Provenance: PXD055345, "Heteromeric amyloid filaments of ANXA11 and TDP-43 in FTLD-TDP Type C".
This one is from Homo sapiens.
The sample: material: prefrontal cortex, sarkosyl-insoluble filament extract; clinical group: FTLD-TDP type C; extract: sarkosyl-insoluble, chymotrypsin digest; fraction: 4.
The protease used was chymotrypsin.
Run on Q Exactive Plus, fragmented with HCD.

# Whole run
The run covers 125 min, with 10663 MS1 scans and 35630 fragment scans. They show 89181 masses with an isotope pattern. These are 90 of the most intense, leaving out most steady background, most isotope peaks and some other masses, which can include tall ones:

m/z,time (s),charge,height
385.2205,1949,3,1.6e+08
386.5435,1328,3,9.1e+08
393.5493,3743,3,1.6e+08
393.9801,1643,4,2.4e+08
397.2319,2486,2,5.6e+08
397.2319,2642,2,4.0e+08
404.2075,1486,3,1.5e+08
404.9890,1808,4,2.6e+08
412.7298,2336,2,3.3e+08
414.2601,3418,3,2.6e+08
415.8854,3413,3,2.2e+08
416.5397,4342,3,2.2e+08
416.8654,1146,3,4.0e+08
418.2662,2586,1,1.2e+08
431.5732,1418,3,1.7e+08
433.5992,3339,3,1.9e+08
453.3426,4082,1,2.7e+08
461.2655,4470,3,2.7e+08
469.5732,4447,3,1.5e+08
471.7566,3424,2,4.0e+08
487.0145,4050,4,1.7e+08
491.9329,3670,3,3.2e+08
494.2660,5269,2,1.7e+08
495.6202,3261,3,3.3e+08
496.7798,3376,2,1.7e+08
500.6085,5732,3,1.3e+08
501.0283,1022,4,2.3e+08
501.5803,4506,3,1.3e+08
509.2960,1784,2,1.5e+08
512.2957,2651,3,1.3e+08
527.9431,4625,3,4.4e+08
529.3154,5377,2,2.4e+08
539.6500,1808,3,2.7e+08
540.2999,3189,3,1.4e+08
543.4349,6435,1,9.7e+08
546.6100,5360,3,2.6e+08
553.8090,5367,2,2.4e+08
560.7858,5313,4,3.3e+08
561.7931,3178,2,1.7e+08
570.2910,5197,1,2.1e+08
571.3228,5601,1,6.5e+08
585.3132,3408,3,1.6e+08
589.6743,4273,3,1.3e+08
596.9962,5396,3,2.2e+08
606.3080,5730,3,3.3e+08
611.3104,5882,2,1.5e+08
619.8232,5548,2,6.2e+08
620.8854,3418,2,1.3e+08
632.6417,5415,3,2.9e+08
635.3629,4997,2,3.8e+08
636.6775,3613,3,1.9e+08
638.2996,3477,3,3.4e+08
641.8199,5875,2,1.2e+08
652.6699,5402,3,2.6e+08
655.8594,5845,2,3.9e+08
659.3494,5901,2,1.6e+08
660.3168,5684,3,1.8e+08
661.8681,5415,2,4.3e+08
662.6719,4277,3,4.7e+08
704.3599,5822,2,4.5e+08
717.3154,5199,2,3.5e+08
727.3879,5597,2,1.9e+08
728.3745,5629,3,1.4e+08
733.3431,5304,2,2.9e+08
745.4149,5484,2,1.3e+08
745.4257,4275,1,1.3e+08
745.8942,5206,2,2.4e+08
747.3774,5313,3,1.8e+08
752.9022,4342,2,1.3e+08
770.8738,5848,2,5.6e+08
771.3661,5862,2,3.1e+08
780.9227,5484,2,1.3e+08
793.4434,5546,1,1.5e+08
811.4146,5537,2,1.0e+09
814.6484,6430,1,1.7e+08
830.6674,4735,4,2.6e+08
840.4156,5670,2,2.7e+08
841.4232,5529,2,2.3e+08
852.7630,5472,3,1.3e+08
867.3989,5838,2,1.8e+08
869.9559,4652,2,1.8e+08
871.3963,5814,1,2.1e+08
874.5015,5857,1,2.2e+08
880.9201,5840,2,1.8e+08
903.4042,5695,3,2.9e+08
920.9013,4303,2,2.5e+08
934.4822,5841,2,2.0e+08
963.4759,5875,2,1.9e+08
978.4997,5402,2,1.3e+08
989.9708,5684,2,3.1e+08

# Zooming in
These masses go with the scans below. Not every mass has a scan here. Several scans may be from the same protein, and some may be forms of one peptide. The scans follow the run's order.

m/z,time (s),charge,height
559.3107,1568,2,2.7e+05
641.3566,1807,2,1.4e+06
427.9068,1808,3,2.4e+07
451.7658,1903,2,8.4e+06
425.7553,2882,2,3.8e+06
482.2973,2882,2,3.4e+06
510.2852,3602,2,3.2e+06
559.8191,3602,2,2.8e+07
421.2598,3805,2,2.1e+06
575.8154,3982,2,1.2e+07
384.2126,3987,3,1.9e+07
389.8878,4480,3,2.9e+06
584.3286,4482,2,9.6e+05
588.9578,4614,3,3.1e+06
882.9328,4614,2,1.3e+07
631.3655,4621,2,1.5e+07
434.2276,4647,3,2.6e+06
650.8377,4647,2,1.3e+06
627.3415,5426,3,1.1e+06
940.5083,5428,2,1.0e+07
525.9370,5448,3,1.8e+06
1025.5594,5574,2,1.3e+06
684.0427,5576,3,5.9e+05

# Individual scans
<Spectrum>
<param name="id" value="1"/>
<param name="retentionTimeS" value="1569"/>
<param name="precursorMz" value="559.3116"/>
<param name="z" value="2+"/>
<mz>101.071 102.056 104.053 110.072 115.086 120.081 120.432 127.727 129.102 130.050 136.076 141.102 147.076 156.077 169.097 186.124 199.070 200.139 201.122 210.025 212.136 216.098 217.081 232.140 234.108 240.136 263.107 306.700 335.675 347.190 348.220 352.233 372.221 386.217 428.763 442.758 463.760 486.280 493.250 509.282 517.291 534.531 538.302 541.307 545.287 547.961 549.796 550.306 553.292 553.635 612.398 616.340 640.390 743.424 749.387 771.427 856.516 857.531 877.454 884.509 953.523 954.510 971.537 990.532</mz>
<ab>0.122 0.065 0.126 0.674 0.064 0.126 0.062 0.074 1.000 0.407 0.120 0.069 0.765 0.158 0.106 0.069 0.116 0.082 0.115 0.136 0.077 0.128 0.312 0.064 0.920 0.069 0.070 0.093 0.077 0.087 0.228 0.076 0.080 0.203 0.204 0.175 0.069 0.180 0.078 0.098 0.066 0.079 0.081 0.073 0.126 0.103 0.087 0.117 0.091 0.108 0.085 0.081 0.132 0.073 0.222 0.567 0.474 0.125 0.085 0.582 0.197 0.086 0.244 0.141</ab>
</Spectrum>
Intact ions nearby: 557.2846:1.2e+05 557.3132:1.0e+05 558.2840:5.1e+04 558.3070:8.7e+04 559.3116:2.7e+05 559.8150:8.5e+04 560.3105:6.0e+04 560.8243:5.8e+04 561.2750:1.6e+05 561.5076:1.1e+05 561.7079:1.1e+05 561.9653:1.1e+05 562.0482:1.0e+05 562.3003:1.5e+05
Peptide: KARGNIMLSQ
Estimated confidence: 99%
From: Peroxisomal multifunctional enzyme type 2 (HSD17B4, P51659)
Matched peaks: 101.071 imm Q; 104.053 imm M; 130.050 y1-NH3; 147.076 y1; 200.139 b2; 201.122 internal-LS; 216.098 y2-H2O; 217.081 y2-NH3; 234.108 y2; 347.190 y3; 386.217 b7^2; 442.758 b8^2; 486.280 b9^2; 550.306 prec-H2O^2; 640.390 b6; 771.427 b7; 856.516 a8; 884.509 b8; 953.523 b9-H2O; 954.510 b9-NH3; 971.537 b9

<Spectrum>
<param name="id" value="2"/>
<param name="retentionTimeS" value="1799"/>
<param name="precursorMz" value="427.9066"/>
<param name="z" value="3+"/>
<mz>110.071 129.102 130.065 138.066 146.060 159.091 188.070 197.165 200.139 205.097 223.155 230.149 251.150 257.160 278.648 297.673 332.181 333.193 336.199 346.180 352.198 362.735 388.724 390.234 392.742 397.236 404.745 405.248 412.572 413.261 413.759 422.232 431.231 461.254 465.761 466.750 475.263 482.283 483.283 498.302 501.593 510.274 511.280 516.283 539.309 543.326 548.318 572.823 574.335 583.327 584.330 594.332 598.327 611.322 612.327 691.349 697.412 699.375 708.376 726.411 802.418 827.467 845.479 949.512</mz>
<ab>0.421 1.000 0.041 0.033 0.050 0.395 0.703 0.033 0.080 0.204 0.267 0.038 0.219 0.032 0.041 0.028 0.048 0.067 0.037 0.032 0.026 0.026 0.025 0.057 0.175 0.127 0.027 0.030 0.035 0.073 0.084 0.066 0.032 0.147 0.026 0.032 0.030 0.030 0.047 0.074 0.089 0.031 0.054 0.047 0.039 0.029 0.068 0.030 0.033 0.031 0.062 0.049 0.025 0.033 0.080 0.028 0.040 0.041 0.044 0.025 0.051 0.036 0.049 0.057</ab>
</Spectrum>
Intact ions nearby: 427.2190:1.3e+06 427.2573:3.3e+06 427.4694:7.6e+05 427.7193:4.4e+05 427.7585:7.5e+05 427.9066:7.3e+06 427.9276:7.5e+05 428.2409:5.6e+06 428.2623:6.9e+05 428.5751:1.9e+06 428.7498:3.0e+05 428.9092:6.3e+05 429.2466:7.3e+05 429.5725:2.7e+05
Peptide: HITKGGNIGAKW
Estimated confidence: 99%
From: Peroxisomal multifunctional enzyme type 2 (HSD17B4, P51659)
Matched peaks: 110.071 imm H; 159.091 imm W; 205.097 y1; 223.155 a2; 251.150 b2; 257.160 internal-GAK; 297.673 b6^2; 333.193 y2; 346.180 b7-NH3^2; 352.198 b3; 422.232 prec-NH3^3; 431.231 b9-NH3^2; 461.254 y4; 465.761 y9^2; 466.750 b10-NH3^2; 475.263 b10^2; 516.283 y10^2; 539.309 b11^2; 572.823 y11^2; 574.335 y5; 594.332 b6; 691.349 b7-NH3; 708.376 b7; 802.418 y8; 949.512 b10

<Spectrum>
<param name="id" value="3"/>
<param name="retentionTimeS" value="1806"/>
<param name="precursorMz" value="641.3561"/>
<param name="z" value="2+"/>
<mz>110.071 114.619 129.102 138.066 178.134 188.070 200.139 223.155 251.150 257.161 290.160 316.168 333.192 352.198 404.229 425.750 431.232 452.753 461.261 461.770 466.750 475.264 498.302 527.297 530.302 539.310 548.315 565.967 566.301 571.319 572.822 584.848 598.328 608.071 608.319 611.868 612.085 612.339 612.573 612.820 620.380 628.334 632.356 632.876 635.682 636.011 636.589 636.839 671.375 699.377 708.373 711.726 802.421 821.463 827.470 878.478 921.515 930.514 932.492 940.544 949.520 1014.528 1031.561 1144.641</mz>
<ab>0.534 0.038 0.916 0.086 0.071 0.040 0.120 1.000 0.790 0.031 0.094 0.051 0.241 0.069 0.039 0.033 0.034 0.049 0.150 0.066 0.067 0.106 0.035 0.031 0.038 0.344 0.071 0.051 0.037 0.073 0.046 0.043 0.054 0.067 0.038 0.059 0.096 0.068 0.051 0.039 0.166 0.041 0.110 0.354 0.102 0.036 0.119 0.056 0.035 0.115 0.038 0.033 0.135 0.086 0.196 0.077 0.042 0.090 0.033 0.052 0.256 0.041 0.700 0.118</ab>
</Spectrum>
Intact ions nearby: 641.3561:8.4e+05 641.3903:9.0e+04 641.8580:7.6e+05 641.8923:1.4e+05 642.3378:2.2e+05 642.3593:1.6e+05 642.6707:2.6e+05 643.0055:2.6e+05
The same neutral mass as scan 2, in a different charge state and at about the same time. Recurring here: scan 2's b3, b7, b10, b10^2, b11^2, y2, y8 and y11^2.
Peptide: HITKGGNIGAKW
Estimated confidence: 99%
From: Peroxisomal multifunctional enzyme type 2 (HSD17B4, P51659)
Matched peaks: 110.071 imm H; 200.139 internal-AK; 223.155 a2; 251.150 b2; 257.161 internal-GAK; 316.168 y2-NH3; 333.192 y2; 352.198 b3; 404.229 y3; 431.232 b9-NH3^2; 466.750 b10-NH3^2; 475.264 b10^2; 530.302 b11-H2O^2; 539.310 b11^2; 572.822 y11^2; 632.356 prec-H2O^2; 708.373 b7; 802.421 y8; 821.463 b8; 878.478 b9; 930.514 y9; 932.492 b10-NH3; 949.520 b10; 1014.528 y10-NH3; 1031.561 y10; 1144.641 y11

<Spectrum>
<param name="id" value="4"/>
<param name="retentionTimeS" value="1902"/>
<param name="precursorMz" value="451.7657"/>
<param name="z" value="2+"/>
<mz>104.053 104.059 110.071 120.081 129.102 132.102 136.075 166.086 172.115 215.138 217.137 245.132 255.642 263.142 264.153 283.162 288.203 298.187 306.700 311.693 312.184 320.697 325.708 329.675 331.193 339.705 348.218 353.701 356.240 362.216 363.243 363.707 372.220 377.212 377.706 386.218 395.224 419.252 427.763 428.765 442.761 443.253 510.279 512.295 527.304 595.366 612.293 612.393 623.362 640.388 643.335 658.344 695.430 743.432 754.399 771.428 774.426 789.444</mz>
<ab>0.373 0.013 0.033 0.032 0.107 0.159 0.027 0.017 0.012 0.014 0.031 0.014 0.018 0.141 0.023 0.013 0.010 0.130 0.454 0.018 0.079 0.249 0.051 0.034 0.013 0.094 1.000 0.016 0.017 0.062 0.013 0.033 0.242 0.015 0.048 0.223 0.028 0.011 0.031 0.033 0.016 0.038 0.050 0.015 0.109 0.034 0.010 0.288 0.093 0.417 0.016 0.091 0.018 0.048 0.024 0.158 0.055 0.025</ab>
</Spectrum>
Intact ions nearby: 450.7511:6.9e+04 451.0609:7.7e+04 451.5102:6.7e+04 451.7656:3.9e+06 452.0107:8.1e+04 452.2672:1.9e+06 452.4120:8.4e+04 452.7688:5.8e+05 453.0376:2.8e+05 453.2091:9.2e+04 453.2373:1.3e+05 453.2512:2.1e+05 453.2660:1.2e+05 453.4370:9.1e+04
Compared with scan 1, this peptide measures about 215.09 Da lighter. The peaks in common include scan 1's b6, b7 and b7^2. Moved by the same mass: scan 1's y3 to 132.102 (y1 here).
Peptide: KARGNIML
Estimated confidence: 99%
From: Peroxisomal multifunctional enzyme type 2 (HSD17B4, P51659)
Matched peaks: 104.053 imm M; 132.102 y1; 245.132 y2-H2O; 255.642 b5-NH3^2; 263.142 y2; 264.153 b5^2; 311.693 b6-H2O^2; 312.184 b6-NH3^2; 320.697 b6^2; 356.240 b3; 377.212 b7-H2O^2; 377.706 b7-NH3^2; 386.218 b7^2; 442.761 prec-H2O^2; 443.253 prec-NH3^2; 510.279 b5-NH3; 527.304 b5; 612.393 a6; 623.362 b6-NH3; 640.388 b6; 743.432 a7; 754.399 b7-NH3; 771.428 b7; 774.426 y7

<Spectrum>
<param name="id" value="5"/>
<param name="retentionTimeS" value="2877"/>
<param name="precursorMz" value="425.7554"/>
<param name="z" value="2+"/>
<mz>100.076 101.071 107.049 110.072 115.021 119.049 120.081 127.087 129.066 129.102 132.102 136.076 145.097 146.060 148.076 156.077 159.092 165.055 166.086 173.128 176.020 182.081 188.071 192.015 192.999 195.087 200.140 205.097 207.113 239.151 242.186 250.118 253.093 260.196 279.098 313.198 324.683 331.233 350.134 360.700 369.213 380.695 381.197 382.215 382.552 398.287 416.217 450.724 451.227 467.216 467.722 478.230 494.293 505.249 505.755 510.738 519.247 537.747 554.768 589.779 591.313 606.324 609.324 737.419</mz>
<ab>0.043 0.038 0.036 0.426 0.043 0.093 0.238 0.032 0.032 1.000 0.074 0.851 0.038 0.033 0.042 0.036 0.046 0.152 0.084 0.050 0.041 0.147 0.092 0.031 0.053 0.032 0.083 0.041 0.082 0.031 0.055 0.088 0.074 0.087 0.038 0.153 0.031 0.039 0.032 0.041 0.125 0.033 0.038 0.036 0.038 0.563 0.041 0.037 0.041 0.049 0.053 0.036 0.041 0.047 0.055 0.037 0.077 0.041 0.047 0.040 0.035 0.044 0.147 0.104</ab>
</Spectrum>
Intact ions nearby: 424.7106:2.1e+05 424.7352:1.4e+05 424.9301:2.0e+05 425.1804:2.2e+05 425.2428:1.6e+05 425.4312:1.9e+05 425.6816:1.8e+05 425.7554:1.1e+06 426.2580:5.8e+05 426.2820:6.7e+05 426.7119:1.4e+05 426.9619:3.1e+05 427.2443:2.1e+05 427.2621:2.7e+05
Peptide: LKDYAKL
Estimated confidence: 99%
From: Peroxisomal multifunctional enzyme type 2 (HSD17B4, P51659) (or a close relative)
Matched peaks: 132.102 y1; 136.076 imm Y; 242.186 b2; 260.196 y2; 331.233 y3; 350.134 internal-DYA; 360.700 y6-NH3^2; 369.213 y6^2; 478.230 internal-KDYA; 494.293 y4; 591.313 b5; 609.324 y5; 737.419 y6

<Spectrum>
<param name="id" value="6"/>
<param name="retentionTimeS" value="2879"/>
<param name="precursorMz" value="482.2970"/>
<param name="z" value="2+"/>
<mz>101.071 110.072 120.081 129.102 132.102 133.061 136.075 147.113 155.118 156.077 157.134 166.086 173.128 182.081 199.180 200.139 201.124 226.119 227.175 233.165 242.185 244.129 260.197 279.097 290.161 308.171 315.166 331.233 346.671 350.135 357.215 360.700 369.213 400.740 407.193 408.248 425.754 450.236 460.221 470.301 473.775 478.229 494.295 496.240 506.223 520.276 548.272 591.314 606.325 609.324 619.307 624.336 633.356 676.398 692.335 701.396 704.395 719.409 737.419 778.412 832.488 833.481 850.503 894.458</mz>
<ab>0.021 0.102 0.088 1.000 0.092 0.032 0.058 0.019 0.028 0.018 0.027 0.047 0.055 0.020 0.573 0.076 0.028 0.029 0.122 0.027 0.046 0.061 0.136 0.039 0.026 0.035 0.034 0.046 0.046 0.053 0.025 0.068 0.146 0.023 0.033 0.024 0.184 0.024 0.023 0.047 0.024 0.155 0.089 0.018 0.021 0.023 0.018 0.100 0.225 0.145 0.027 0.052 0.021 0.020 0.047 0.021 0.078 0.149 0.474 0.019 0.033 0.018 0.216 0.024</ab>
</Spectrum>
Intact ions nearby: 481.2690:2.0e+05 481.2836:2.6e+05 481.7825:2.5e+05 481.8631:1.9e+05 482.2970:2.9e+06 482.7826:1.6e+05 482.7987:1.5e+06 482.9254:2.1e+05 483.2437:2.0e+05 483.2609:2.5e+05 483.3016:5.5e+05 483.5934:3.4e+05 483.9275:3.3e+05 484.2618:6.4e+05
Against scan 5, this peptide measures about 113.08 Da heavier. The peaks in common include that scan's y1, y2, y3, y4, y5, y6 and y6^2. Moved by the same mass: that scan's b5 to 704.395 (b6 here).
Peptide: ILKDYAKL
Estimated confidence: 95%
Next best: LLKDYAKL (5%)
The I/L forms fit the peaks equally well.
From: Peroxisomal multifunctional enzyme type 2 (HSD17B4, P51659) (or a close relative)
Matched peaks, taking the likeliest candidate: 132.102 y1; 136.075 imm Y; 199.180 a2; 200.139 internal-AK; 227.175 b2; 242.185 y2-H2O; 244.129 internal-KD; 260.197 y2; 279.097 internal-DY; 331.233 y3; 350.135 internal-DYA; 357.215 internal-LKD; 360.700 y6-NH3^2; 369.213 y6^2; 407.193 internal-KDY; 425.754 y7^2; 470.301 b4; 478.229 internal-KDYA; 494.295 y4; 520.276 internal-LKDY; 591.314 y5-H2O; 609.324 y5; 633.356 b5; 676.398 a6; 704.395 b6; 719.409 y6-H2O; 737.419 y6; 832.488 b7; 833.481 y7-NH3; 850.503 y7

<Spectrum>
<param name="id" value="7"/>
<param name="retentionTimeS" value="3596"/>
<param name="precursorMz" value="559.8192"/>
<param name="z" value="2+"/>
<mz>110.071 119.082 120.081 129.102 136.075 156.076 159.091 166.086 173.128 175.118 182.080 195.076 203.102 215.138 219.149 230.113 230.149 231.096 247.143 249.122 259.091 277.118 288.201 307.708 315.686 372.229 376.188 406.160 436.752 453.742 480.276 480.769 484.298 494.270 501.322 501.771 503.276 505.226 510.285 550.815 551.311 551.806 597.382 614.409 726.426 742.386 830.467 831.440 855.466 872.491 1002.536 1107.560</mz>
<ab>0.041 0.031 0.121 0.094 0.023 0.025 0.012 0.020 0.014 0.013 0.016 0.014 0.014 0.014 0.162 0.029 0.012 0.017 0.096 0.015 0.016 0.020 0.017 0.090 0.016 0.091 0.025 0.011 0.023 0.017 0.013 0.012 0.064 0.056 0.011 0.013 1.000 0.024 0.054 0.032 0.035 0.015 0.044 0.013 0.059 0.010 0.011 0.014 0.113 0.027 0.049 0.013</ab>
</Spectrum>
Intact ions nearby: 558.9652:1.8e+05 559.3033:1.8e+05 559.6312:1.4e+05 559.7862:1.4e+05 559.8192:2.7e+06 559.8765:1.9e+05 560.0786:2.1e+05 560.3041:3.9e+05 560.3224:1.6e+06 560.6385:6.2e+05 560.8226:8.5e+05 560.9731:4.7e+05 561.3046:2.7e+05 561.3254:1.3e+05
Peptide: VFEEIGRRL
Estimated confidence: 99%
From: Peroxisomal multifunctional enzyme type 2 (HSD17B4, P51659)
Matched peaks: 120.081 imm F; 219.149 a2; 231.096 internal-EE-CO; 247.143 b2; 249.122 internal-FE-CO; 259.091 internal-EE; 277.118 internal-FE; 288.201 y2; 307.708 y5^2; 372.229 y6^2; 376.188 b3; 406.160 internal-FEE; 436.752 y7^2; 484.298 y4-NH3; 494.270 b8^2; 501.322 y4; 501.771 y8-NH3^2; 505.226 b4; 510.285 y8^2; 550.815 prec-H2O^2; 551.311 prec-NH3^2; 597.382 y5-NH3; 614.409 y5; 726.426 y6-NH3; 831.440 b7; 855.466 y7-NH3; 872.491 y7; 1002.536 y8-NH3

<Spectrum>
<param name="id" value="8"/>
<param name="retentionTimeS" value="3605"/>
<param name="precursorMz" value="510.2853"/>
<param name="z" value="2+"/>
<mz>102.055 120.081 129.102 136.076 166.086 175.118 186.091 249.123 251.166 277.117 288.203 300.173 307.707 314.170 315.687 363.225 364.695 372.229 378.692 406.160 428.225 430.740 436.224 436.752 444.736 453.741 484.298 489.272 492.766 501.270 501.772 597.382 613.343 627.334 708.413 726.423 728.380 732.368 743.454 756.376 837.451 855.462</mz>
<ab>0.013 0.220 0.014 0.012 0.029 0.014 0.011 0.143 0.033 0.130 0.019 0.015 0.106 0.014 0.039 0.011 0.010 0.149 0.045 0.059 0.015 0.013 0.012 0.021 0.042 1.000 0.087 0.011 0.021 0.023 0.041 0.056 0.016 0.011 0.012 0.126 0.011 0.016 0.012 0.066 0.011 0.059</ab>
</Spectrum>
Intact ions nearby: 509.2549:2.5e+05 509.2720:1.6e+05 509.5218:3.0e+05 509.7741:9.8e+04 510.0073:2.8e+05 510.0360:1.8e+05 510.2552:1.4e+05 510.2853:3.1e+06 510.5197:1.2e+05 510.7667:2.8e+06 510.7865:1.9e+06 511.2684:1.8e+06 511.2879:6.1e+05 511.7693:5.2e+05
Relative to scan 7, this peptide measures about 99.07 Da lighter. The two peak together, so the shorter may have broken off the longer in the ion source. Recurring here: scan 7's y2, y5^2, y6^2 and y7^2. Shifted by that mass, divided by the ion's charge: scan 7's b3 to 277.117 (b2 here), b4 to 406.160 (b3 here), b7 to 732.368 (b6 here), b8^2 to 444.736 (b7^2 here).
Peptide: FEEIGRRL
Estimated confidence: 99%
From: Peroxisomal multifunctional enzyme type 2 (HSD17B4, P51659)
Matched peaks: 102.055 imm E; 120.081 imm F; 249.123 a2; 251.166 y4^2; 277.117 b2; 288.203 y2; 307.707 y5^2; 363.225 y6-H2O^2; 372.229 y6^2; 406.160 b3; 436.224 b7-NH3^2; 436.752 y7^2; 444.736 b7^2; 484.298 y4-NH3; 501.772 prec-NH3^2; 597.382 y5-NH3; 726.423 y6-NH3; 732.368 b6; 743.454 y6; 855.462 y7-NH3

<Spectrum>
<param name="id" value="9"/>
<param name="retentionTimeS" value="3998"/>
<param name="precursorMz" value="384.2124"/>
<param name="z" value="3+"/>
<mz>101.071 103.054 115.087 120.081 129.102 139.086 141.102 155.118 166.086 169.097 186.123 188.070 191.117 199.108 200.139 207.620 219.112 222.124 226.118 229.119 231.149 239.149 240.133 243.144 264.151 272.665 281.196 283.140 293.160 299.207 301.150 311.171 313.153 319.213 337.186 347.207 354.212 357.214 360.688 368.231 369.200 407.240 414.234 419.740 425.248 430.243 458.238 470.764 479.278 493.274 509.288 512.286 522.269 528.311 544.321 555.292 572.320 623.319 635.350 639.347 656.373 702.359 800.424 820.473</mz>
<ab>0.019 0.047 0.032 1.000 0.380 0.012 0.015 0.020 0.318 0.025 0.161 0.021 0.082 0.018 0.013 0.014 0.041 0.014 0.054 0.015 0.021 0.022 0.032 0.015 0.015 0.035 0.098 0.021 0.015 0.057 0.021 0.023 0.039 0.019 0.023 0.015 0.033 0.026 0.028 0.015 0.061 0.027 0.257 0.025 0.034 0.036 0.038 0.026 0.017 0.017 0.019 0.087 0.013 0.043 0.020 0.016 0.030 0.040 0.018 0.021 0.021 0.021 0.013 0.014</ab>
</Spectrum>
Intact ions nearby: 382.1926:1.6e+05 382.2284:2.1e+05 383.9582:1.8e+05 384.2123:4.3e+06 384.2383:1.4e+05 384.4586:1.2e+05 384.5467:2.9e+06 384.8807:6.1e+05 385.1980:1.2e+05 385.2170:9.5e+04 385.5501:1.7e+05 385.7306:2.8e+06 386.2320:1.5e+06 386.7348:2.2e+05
Peptide: GKLDPQKAFF
Estimated confidence: 99%
From: Peroxisomal multifunctional enzyme type 2 (HSD17B4, P51659)
Matched peaks: 101.071 imm Q; 120.081 imm F; 141.102 b3-H2O^2; 166.086 y1; 169.097 b2-NH3; 186.123 b2; 191.117 internal-AF-CO; 199.108 b4-NH3^2; 200.139 internal-KA; 207.620 b4^2; 219.112 internal-AF; 226.118 internal-PQ; 229.119 internal-LD; 281.196 b3-H2O; 299.207 b3; 311.171 b6-H2O^2; 313.153 y2; 347.207 internal-KAF; 354.212 internal-PQK; 357.214 internal-KLD; 360.688 y6-NH3^2; 369.200 y6^2; 414.234 b4; 419.740 b8^2; 425.248 internal-PQKA; 493.274 b9^2; 512.286 y4; 572.320 internal-PQKAF; 623.319 y5-NH3; 639.347 b6; 820.473 b8-H2O

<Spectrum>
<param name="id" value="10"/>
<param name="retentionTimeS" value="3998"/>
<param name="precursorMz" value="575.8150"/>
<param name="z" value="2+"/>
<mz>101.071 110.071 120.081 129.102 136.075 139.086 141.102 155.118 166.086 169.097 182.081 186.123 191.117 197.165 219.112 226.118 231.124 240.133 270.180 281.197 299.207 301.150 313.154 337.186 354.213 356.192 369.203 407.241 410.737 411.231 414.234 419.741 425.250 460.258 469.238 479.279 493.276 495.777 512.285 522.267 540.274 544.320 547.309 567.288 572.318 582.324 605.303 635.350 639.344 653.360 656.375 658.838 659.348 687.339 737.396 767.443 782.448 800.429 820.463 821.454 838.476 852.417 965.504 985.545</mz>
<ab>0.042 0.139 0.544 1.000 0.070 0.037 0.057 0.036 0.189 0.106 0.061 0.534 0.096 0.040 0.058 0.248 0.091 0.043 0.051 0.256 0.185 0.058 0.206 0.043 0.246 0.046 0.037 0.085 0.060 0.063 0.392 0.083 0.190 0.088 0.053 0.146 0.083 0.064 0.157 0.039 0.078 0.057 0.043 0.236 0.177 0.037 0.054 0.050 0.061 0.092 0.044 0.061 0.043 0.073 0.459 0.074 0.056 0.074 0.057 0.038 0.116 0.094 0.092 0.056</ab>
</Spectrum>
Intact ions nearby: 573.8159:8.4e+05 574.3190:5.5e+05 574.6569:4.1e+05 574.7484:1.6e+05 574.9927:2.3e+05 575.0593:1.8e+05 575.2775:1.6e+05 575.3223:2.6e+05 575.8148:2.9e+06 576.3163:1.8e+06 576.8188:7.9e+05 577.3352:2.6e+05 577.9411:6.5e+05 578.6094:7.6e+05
The same neutral mass as scan 9, at another charge and at about the same time. The peaks in common include that scan's b4, b6, b8^2, b9^2, y1, y2, y4 and y6^2.
Peptide: GKLDPQKAFF
Estimated confidence: 99%
From: Peroxisomal multifunctional enzyme type 2 (HSD17B4, P51659)
Matched peaks: 101.071 imm Q; 120.081 imm F; 166.086 y1; 169.097 b2-NH3; 186.123 b2; 191.117 internal-AF-CO; 219.112 internal-AF; 226.118 internal-PQ; 281.197 b3-H2O; 299.207 b3; 313.154 y2; 354.213 internal-PQK; 369.203 y6^2; 410.737 b8-H2O^2; 411.231 b8-NH3^2; 414.234 b4; 419.741 b8^2; 425.250 internal-PQKA; 469.238 internal-DPQK; 493.276 b9^2; 512.285 y4; 547.309 y9^2; 572.318 internal-PQKAF; 639.344 b6; 737.396 y6; 767.443 b7; 820.463 b8-H2O; 821.454 b8-NH3; 838.476 b8; 852.417 y7; 965.504 y8; 985.545 b9

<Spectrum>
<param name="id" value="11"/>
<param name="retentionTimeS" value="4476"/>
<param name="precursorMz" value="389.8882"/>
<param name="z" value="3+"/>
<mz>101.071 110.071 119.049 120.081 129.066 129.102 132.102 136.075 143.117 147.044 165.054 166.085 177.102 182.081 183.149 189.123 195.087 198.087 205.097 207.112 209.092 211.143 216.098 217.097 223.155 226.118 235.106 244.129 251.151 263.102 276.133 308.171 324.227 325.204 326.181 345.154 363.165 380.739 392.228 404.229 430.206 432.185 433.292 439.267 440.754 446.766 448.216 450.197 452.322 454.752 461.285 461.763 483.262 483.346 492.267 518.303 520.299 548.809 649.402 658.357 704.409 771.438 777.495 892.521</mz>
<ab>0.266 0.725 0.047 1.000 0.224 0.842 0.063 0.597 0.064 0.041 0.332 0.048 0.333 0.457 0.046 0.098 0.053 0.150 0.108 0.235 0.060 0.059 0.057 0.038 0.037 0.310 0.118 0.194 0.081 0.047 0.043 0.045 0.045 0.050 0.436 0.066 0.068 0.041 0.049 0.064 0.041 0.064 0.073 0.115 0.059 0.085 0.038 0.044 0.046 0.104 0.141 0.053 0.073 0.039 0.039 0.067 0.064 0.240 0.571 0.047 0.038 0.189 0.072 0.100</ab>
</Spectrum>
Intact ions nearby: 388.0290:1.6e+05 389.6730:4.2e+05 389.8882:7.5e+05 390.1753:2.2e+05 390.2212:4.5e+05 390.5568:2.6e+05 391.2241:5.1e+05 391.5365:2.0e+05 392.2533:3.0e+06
Peptide: AGFDKPILHGL
Estimated confidence: 99%
From: Peroxisomal multifunctional enzyme type 2 (HSD17B4, P51659)
Matched peaks: 101.071 a2; 110.071 imm H; 120.081 imm F; 129.066 b2; 132.102 y1; 177.102 internal-GF-CO; 183.149 internal-PI-CO; 189.123 y2; 195.087 internal-HG; 205.097 internal-GF; 211.143 internal-PI; 223.155 internal-LH-CO; 235.106 internal-FD-CO; 244.129 internal-DK; 251.151 internal-LH; 263.102 internal-FD; 276.133 b3; 308.171 y3-H2O; 324.227 internal-PIL; 325.204 y6^2; 326.181 y3; 380.739 y7-NH3^2; 439.267 y4; 446.766 y8^2; 448.216 internal-GFDK; 452.322 internal-KPIL; 461.285 internal-PILH; 518.303 internal-PILHG; 520.299 y9^2; 548.809 y10^2; 649.402 y6; 777.495 y7; 892.521 y8

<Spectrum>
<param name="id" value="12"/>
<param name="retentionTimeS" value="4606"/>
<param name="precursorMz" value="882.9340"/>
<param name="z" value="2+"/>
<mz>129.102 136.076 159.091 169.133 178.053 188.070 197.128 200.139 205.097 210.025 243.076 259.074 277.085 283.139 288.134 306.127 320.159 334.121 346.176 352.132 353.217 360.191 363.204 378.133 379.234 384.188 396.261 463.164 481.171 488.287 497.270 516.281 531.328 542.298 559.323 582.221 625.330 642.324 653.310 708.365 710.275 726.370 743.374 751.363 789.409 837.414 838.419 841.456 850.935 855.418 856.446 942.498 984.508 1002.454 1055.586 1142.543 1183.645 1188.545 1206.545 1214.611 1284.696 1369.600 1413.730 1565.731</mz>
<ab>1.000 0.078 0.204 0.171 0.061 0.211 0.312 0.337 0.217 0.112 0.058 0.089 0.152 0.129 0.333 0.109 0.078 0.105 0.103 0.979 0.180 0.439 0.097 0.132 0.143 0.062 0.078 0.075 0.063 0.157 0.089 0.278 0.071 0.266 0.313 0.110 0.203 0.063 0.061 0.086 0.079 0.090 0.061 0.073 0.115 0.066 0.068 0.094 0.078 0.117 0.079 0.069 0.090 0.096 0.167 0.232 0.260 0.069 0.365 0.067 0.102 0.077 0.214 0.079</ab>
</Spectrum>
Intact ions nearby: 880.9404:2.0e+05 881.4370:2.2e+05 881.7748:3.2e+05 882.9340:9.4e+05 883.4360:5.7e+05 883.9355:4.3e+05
Peptide: AKPVYPGQTLQTEM[+15.9949]W
Estimated confidence: 98%
From: Peroxisomal multifunctional enzyme type 2 (HSD17B4, P51659)
Matched peaks: 136.076 imm Y; 159.091 imm W; 169.133 internal-PV-CO; 197.128 internal-PV; 200.139 b2; 205.097 y1; 259.074 internal-EM[+15.9949]-H2O; 277.085 internal-EM[+15.9949]; 283.139 internal-PGQ; 288.134 y2-CH4SO; 334.121 y2-H2O; 352.132 y2; 360.191 internal-PVY; 378.133 internal-TEM[+15.9949]; 379.234 b4-NH3; 384.188 internal-PGQT; 396.261 b4; 463.164 y3-H2O; 481.171 y3; 488.287 internal-KPVY; 497.270 internal-PGQTL; 531.328 a5; 542.298 b5-NH3; 559.323 b5; 582.221 y4; 625.330 internal-PGQTLQ; 642.324 internal-PVYPGQ; 710.275 y5; 838.419 y14-H2O^2; 841.456 b8; 850.935 prec-CH4SO^2; 942.498 b9; 1055.586 b10; 1142.543 y10-CH4SO; 1183.645 b11; 1188.545 y10-H2O; 1206.545 y10; 1284.696 b12; 1369.600 y11; 1413.730 b13; 1565.731 y13

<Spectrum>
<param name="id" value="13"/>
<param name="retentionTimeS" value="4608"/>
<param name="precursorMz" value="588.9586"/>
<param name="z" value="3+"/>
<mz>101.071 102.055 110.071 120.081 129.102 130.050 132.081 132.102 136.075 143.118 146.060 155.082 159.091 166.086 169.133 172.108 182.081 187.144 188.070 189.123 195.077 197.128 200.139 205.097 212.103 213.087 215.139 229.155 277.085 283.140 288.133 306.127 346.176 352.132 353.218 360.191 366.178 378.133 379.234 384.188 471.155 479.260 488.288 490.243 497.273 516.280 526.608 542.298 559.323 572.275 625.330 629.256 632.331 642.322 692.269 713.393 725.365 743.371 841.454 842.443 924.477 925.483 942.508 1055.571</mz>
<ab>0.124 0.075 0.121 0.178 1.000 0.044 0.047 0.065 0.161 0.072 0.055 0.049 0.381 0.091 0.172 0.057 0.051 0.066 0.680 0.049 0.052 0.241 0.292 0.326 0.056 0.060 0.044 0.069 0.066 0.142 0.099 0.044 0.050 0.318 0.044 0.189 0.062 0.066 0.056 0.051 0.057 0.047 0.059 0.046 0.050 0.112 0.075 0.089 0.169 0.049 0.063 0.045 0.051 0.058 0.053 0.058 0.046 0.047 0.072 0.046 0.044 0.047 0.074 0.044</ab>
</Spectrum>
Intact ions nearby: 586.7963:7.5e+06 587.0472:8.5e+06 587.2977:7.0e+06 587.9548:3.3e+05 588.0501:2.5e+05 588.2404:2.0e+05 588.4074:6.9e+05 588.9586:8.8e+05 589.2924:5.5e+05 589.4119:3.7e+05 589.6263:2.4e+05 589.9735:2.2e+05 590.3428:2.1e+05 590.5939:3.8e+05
Same neutral mass as scan 12, at another charge and at about the same time. Shared peaks include scan 12's b2, b5, b8, b9, y1 and y2.
Peptide: AKPVYPGQTLQTEM[+15.9949]W
Estimated confidence: 98%
From: Peroxisomal multifunctional enzyme type 2 (HSD17B4, P51659)
Matched peaks: 101.071 imm Q; 102.055 imm E; 136.075 imm Y; 159.091 imm W; 200.139 b2; 205.097 y1; 283.140 internal-PGQ; 288.133 y2-CH4SO; 352.132 y2; 360.191 internal-PVY; 378.133 internal-TEM[+15.9949]; 379.234 b4-NH3; 384.188 internal-PGQT; 488.288 internal-KPVY; 497.273 internal-PGQTL; 542.298 b5-NH3; 559.323 b5; 625.330 internal-PGQTLQ; 642.322 internal-PVYPGQ; 692.269 y5-H2O; 713.393 b7; 841.454 b8; 925.483 b9-NH3; 942.508 b9

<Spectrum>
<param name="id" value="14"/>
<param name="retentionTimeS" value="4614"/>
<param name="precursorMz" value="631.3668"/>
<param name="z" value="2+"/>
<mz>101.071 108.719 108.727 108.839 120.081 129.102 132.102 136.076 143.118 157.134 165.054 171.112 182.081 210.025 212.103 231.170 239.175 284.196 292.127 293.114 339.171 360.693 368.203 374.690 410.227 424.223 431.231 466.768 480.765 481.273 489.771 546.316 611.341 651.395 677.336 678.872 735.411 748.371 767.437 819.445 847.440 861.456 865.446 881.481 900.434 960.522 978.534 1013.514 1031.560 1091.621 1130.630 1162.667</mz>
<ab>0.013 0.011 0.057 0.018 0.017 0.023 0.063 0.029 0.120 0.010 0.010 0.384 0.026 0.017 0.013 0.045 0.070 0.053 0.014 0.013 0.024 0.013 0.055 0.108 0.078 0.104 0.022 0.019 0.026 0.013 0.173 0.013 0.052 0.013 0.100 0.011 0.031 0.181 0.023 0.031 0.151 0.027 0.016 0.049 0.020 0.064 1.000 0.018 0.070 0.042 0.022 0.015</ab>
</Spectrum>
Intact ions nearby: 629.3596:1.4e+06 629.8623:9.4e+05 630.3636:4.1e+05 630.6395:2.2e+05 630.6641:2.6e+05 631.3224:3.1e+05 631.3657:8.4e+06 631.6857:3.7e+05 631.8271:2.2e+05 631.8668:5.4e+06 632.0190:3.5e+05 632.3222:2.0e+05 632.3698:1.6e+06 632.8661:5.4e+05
Peptide: VAIPNRPPDAVL
Estimated confidence: 99%
From: Peroxisomal multifunctional enzyme type 2 (HSD17B4, P51659)
Matched peaks: 132.102 y1; 143.118 a2; 171.112 b2; 212.103 internal-PN; 231.170 y2; 284.196 b3; 368.203 internal-PNR; 480.765 b9^2; 489.771 y9^2; 546.316 y10^2; 611.341 y6; 651.395 b6; 677.336 internal-PNRPPD; 767.437 y7; 881.481 y8; 960.522 b9; 978.534 y9; 1031.560 b10; 1091.621 y10; 1130.630 b11

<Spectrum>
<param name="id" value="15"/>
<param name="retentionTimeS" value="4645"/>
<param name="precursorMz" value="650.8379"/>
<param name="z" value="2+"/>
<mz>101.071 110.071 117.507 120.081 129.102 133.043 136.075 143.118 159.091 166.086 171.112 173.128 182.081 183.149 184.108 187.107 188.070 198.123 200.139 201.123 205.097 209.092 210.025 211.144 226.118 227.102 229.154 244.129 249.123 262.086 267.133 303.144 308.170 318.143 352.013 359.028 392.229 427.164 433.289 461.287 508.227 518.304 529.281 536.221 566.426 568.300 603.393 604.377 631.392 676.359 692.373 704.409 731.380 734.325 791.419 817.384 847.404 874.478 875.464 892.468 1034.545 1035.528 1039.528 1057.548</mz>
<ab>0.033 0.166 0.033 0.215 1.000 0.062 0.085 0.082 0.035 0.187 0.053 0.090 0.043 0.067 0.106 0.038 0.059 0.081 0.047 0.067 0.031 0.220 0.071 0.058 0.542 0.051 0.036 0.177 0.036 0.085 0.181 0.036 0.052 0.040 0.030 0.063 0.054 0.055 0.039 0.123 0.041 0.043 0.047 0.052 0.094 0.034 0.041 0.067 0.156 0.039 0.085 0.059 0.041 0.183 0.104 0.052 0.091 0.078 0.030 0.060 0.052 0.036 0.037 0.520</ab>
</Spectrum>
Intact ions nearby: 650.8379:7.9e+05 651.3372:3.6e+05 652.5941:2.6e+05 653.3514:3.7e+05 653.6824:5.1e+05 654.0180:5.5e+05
Peptide: DKPILHGLC[+57.0215]TF
Estimated confidence: 99%
From: Peroxisomal multifunctional enzyme type 2 (HSD17B4, P51659)
Matched peaks: 110.071 imm H; 120.081 imm F; 133.043 imm C(cam); 143.118 internal-GL-CO; 166.086 y1; 171.112 internal-GL; 183.149 internal-PI-CO; 211.144 internal-PI; 226.118 b2-H2O; 227.102 b2-NH3; 244.129 b2; 249.123 y2-H2O; 262.086 internal-C[+57.0215]T; 267.133 y2; 308.170 internal-LHG; 427.164 y3; 461.287 internal-PILH; 518.304 internal-PILHG; 529.281 y9^2; 568.300 b10^2; 631.392 internal-PILHGL; 704.409 b6; 734.325 y6; 847.404 y7; 1034.545 b9; 1039.528 y9-H2O; 1057.548 y9

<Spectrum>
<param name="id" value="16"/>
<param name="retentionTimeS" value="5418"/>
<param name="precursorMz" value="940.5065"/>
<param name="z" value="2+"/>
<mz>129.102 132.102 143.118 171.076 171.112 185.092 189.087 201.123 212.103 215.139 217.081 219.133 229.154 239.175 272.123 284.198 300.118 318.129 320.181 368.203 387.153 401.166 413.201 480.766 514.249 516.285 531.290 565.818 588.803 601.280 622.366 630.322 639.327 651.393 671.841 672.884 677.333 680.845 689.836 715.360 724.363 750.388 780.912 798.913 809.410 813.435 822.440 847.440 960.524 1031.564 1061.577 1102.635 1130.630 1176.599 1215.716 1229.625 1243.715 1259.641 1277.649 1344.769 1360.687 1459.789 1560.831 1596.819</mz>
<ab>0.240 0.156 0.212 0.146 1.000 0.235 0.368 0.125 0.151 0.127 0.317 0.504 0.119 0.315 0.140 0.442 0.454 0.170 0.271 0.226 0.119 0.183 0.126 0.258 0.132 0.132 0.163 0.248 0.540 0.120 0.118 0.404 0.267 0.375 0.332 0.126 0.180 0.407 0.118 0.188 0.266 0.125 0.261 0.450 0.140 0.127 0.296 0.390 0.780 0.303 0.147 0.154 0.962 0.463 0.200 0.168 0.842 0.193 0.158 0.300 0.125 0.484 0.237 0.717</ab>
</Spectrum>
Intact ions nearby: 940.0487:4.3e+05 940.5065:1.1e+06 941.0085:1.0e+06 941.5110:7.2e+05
Against scan 14, this peptide measures about 618.28 Da heavier. Shared peaks include scan 14's b2, b3, b6, b9, b9^2, b10, b11 and y1. Moved by the same mass, divided by the ion's charge: scan 14's y6 to 1229.625 (y12 here), y9 to 1596.819 (y15 here), y9^2 to 798.913 (y15^2 here).
Peptide: VAIPNRPPDAVLTDTTSL
Estimated confidence: 99%
From: Peroxisomal multifunctional enzyme type 2 (HSD17B4, P51659)
Matched peaks: 132.102 y1; 143.118 a2; 171.076 internal-TS-H2O; 171.112 b2; 189.087 internal-TS; 201.123 y2-H2O; 212.103 internal-PN; 215.139 internal-LT; 217.081 internal-TD; 219.133 y2; 284.198 b3; 300.118 internal-TDT-H2O; 318.129 internal-TDT; 320.181 y3; 368.203 internal-PNR; 480.766 b9^2; 516.285 b10^2; 565.818 b11^2; 622.366 b12^2; 651.393 b6; 672.884 b13^2; 677.333 internal-PNRPPD; 750.388 y7; 798.913 y15^2; 822.440 b16-H2O^2; 960.524 b9; 1031.564 b10; 1102.635 a11; 1130.630 b11; 1215.716 a12; 1229.625 y12; 1243.715 b12; 1344.769 b13; 1459.789 b14; 1560.831 b15; 1596.819 y15

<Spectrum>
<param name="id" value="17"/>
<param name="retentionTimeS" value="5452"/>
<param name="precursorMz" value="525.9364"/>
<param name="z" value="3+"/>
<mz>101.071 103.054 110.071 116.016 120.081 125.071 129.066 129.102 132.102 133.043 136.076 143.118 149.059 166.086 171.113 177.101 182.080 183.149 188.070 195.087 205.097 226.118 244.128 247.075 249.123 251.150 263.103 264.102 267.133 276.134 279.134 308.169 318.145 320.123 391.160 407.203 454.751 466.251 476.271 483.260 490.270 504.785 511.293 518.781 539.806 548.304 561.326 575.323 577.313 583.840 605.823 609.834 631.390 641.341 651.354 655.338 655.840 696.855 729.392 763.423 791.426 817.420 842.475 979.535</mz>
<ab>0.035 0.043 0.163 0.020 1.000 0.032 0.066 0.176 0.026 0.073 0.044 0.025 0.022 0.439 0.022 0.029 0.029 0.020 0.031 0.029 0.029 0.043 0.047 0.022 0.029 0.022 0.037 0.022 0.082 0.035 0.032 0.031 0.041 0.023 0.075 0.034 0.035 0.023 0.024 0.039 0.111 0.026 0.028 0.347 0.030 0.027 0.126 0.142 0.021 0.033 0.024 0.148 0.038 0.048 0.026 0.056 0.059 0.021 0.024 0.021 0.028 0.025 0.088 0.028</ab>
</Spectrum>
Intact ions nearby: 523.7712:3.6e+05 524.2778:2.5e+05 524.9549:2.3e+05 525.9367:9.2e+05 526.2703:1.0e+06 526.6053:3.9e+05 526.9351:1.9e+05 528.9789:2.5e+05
Against scan 15, this peptide measures about 275.13 Da heavier. Recurring here: that scan's y1 and y2. Shifted by that mass: scan 15's b6 to 979.535 (b9 here).
Peptide: AGFDKPILHGLC[+57.0215]TF
Estimated confidence: 99%
From: Peroxisomal multifunctional enzyme type 2 (HSD17B4, P51659)
Matched peaks: 101.071 a2; 110.071 imm H; 120.081 imm F; 129.066 b2; 133.043 imm C(cam); 143.118 internal-GL-CO; 166.086 y1; 171.113 internal-GL; 177.101 internal-GF-CO; 195.087 internal-HG; 205.097 internal-GF; 244.128 internal-DK; 249.123 y2-H2O; 251.150 internal-LH; 263.103 internal-FD; 267.133 y2; 276.134 b3; 308.169 internal-LHG; 320.123 internal-GFD; 391.160 b4; 490.270 b9^2; 518.781 b10^2; 575.323 b11^2; 631.390 internal-PILHGL; 655.338 b12^2; 655.840 b12^2+i; 696.855 b13-H2O^2; 729.392 b7; 842.475 b8; 979.535 b9

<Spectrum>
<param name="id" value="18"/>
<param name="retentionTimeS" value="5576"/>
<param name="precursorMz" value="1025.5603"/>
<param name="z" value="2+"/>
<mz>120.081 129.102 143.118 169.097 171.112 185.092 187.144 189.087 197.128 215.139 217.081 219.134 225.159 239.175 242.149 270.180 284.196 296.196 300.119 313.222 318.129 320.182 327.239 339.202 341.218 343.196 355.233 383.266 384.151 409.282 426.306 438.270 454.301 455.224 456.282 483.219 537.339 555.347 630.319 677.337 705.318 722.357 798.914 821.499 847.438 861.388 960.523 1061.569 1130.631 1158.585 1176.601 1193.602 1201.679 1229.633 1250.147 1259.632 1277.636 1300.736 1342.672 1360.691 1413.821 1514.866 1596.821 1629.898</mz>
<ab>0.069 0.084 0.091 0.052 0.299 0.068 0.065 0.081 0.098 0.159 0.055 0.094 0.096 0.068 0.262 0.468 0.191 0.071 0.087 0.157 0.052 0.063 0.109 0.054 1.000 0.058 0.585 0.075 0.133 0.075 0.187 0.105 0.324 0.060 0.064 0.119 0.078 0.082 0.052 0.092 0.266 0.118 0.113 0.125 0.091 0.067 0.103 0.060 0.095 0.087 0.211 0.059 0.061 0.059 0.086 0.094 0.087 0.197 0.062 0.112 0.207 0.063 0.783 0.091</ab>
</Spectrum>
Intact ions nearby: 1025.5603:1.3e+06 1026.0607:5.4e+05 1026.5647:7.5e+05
Against scan 16, this peptide measures about 170.11 Da heavier. Recurring here: that scan's b2, y2, y3, y12, y15 and y15^2. Moved by the same mass: scan 16's b3 to 454.301 (b5 here), b6 to 821.499 (b8 here), b9 to 1130.631 (b11 here), b10 to 1201.679 (b12 here), b11 to 1300.736 (b13 here).
Peptide: VAVAIPNRPPDAVLTDTTSL
Estimated confidence: 99%
From: Peroxisomal multifunctional enzyme type 2 (HSD17B4, P51659)
Matched peaks: 143.118 a2; 171.112 b2; 187.144 internal-LT-CO; 189.087 internal-TS; 197.128 internal-LT-H2O; 215.139 internal-LT; 217.081 internal-TD; 219.134 y2; 242.149 internal-AVA; 270.180 b3; 284.196 internal-VAI; 300.119 internal-TDT-H2O; 313.222 a4; 318.129 internal-TDT; 320.182 y3; 341.218 b4; 355.233 internal-AVAI; 426.306 a5; 454.301 b5; 677.337 internal-PNRPPD; 798.914 y15^2; 821.499 b8; 1130.631 b11; 1201.679 b12; 1229.633 y12; 1300.736 b13; 1413.821 b14; 1514.866 b15; 1596.821 y15; 1629.898 b16

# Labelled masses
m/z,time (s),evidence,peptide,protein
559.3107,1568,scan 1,KARGNIMLSQ,HSD17B4
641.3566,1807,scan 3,HITKGGNIGAKW,HSD17B4
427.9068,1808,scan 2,HITKGGNIGAKW,HSD17B4
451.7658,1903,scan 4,KARGNIML,HSD17B4
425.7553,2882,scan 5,LKDYAKL,HSD17B4 (or a close relative)
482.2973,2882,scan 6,ILKDYAKL,HSD17B4 (or a close relative)
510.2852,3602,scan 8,FEEIGRRL,HSD17B4
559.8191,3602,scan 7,VFEEIGRRL,HSD17B4
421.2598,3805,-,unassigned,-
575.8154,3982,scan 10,GKLDPQKAFF,HSD17B4
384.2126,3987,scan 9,GKLDPQKAFF,HSD17B4
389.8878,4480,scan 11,AGFDKPILHGL,HSD17B4
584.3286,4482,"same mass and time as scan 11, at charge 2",AGFDKPILHGL,HSD17B4
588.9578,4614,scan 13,AKPVYPGQTLQTEM[+15.9949]W,HSD17B4
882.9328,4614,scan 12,AKPVYPGQTLQTEM[+15.9949]W,HSD17B4
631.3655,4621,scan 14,VAIPNRPPDAVL,HSD17B4
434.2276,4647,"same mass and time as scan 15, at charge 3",DKPILHGLC[+57.0215]TF,HSD17B4
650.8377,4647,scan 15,DKPILHGLC[+57.0215]TF,HSD17B4
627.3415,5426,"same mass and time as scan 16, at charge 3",VAIPNRPPDAVLTDTTSL,HSD17B4
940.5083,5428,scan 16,VAIPNRPPDAVLTDTTSL,HSD17B4
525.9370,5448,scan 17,AGFDKPILHGLC[+57.0215]TF,HSD17B4
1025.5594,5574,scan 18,VAVAIPNRPPDAVLTDTTSL,HSD17B4
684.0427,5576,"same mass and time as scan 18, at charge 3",VAVAIPNRPPDAVLTDTTSL,HSD17B4

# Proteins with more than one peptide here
- Scans 1, 2, 3, 4, 5, 6, 7, 8, 9, 10, 11, 12, 13, 14, 15, 16, 17 and 18: 15 peptides of Peroxisomal multifunctional enzyme type 2 (HSD17B4, P51659). These scans cover residues 480-499, 524-537, 564-578, 627-635, 653-664, 701-710, 715-724 and 729-736 of its 736 residues. 2 of the peptides could also come from a close relative.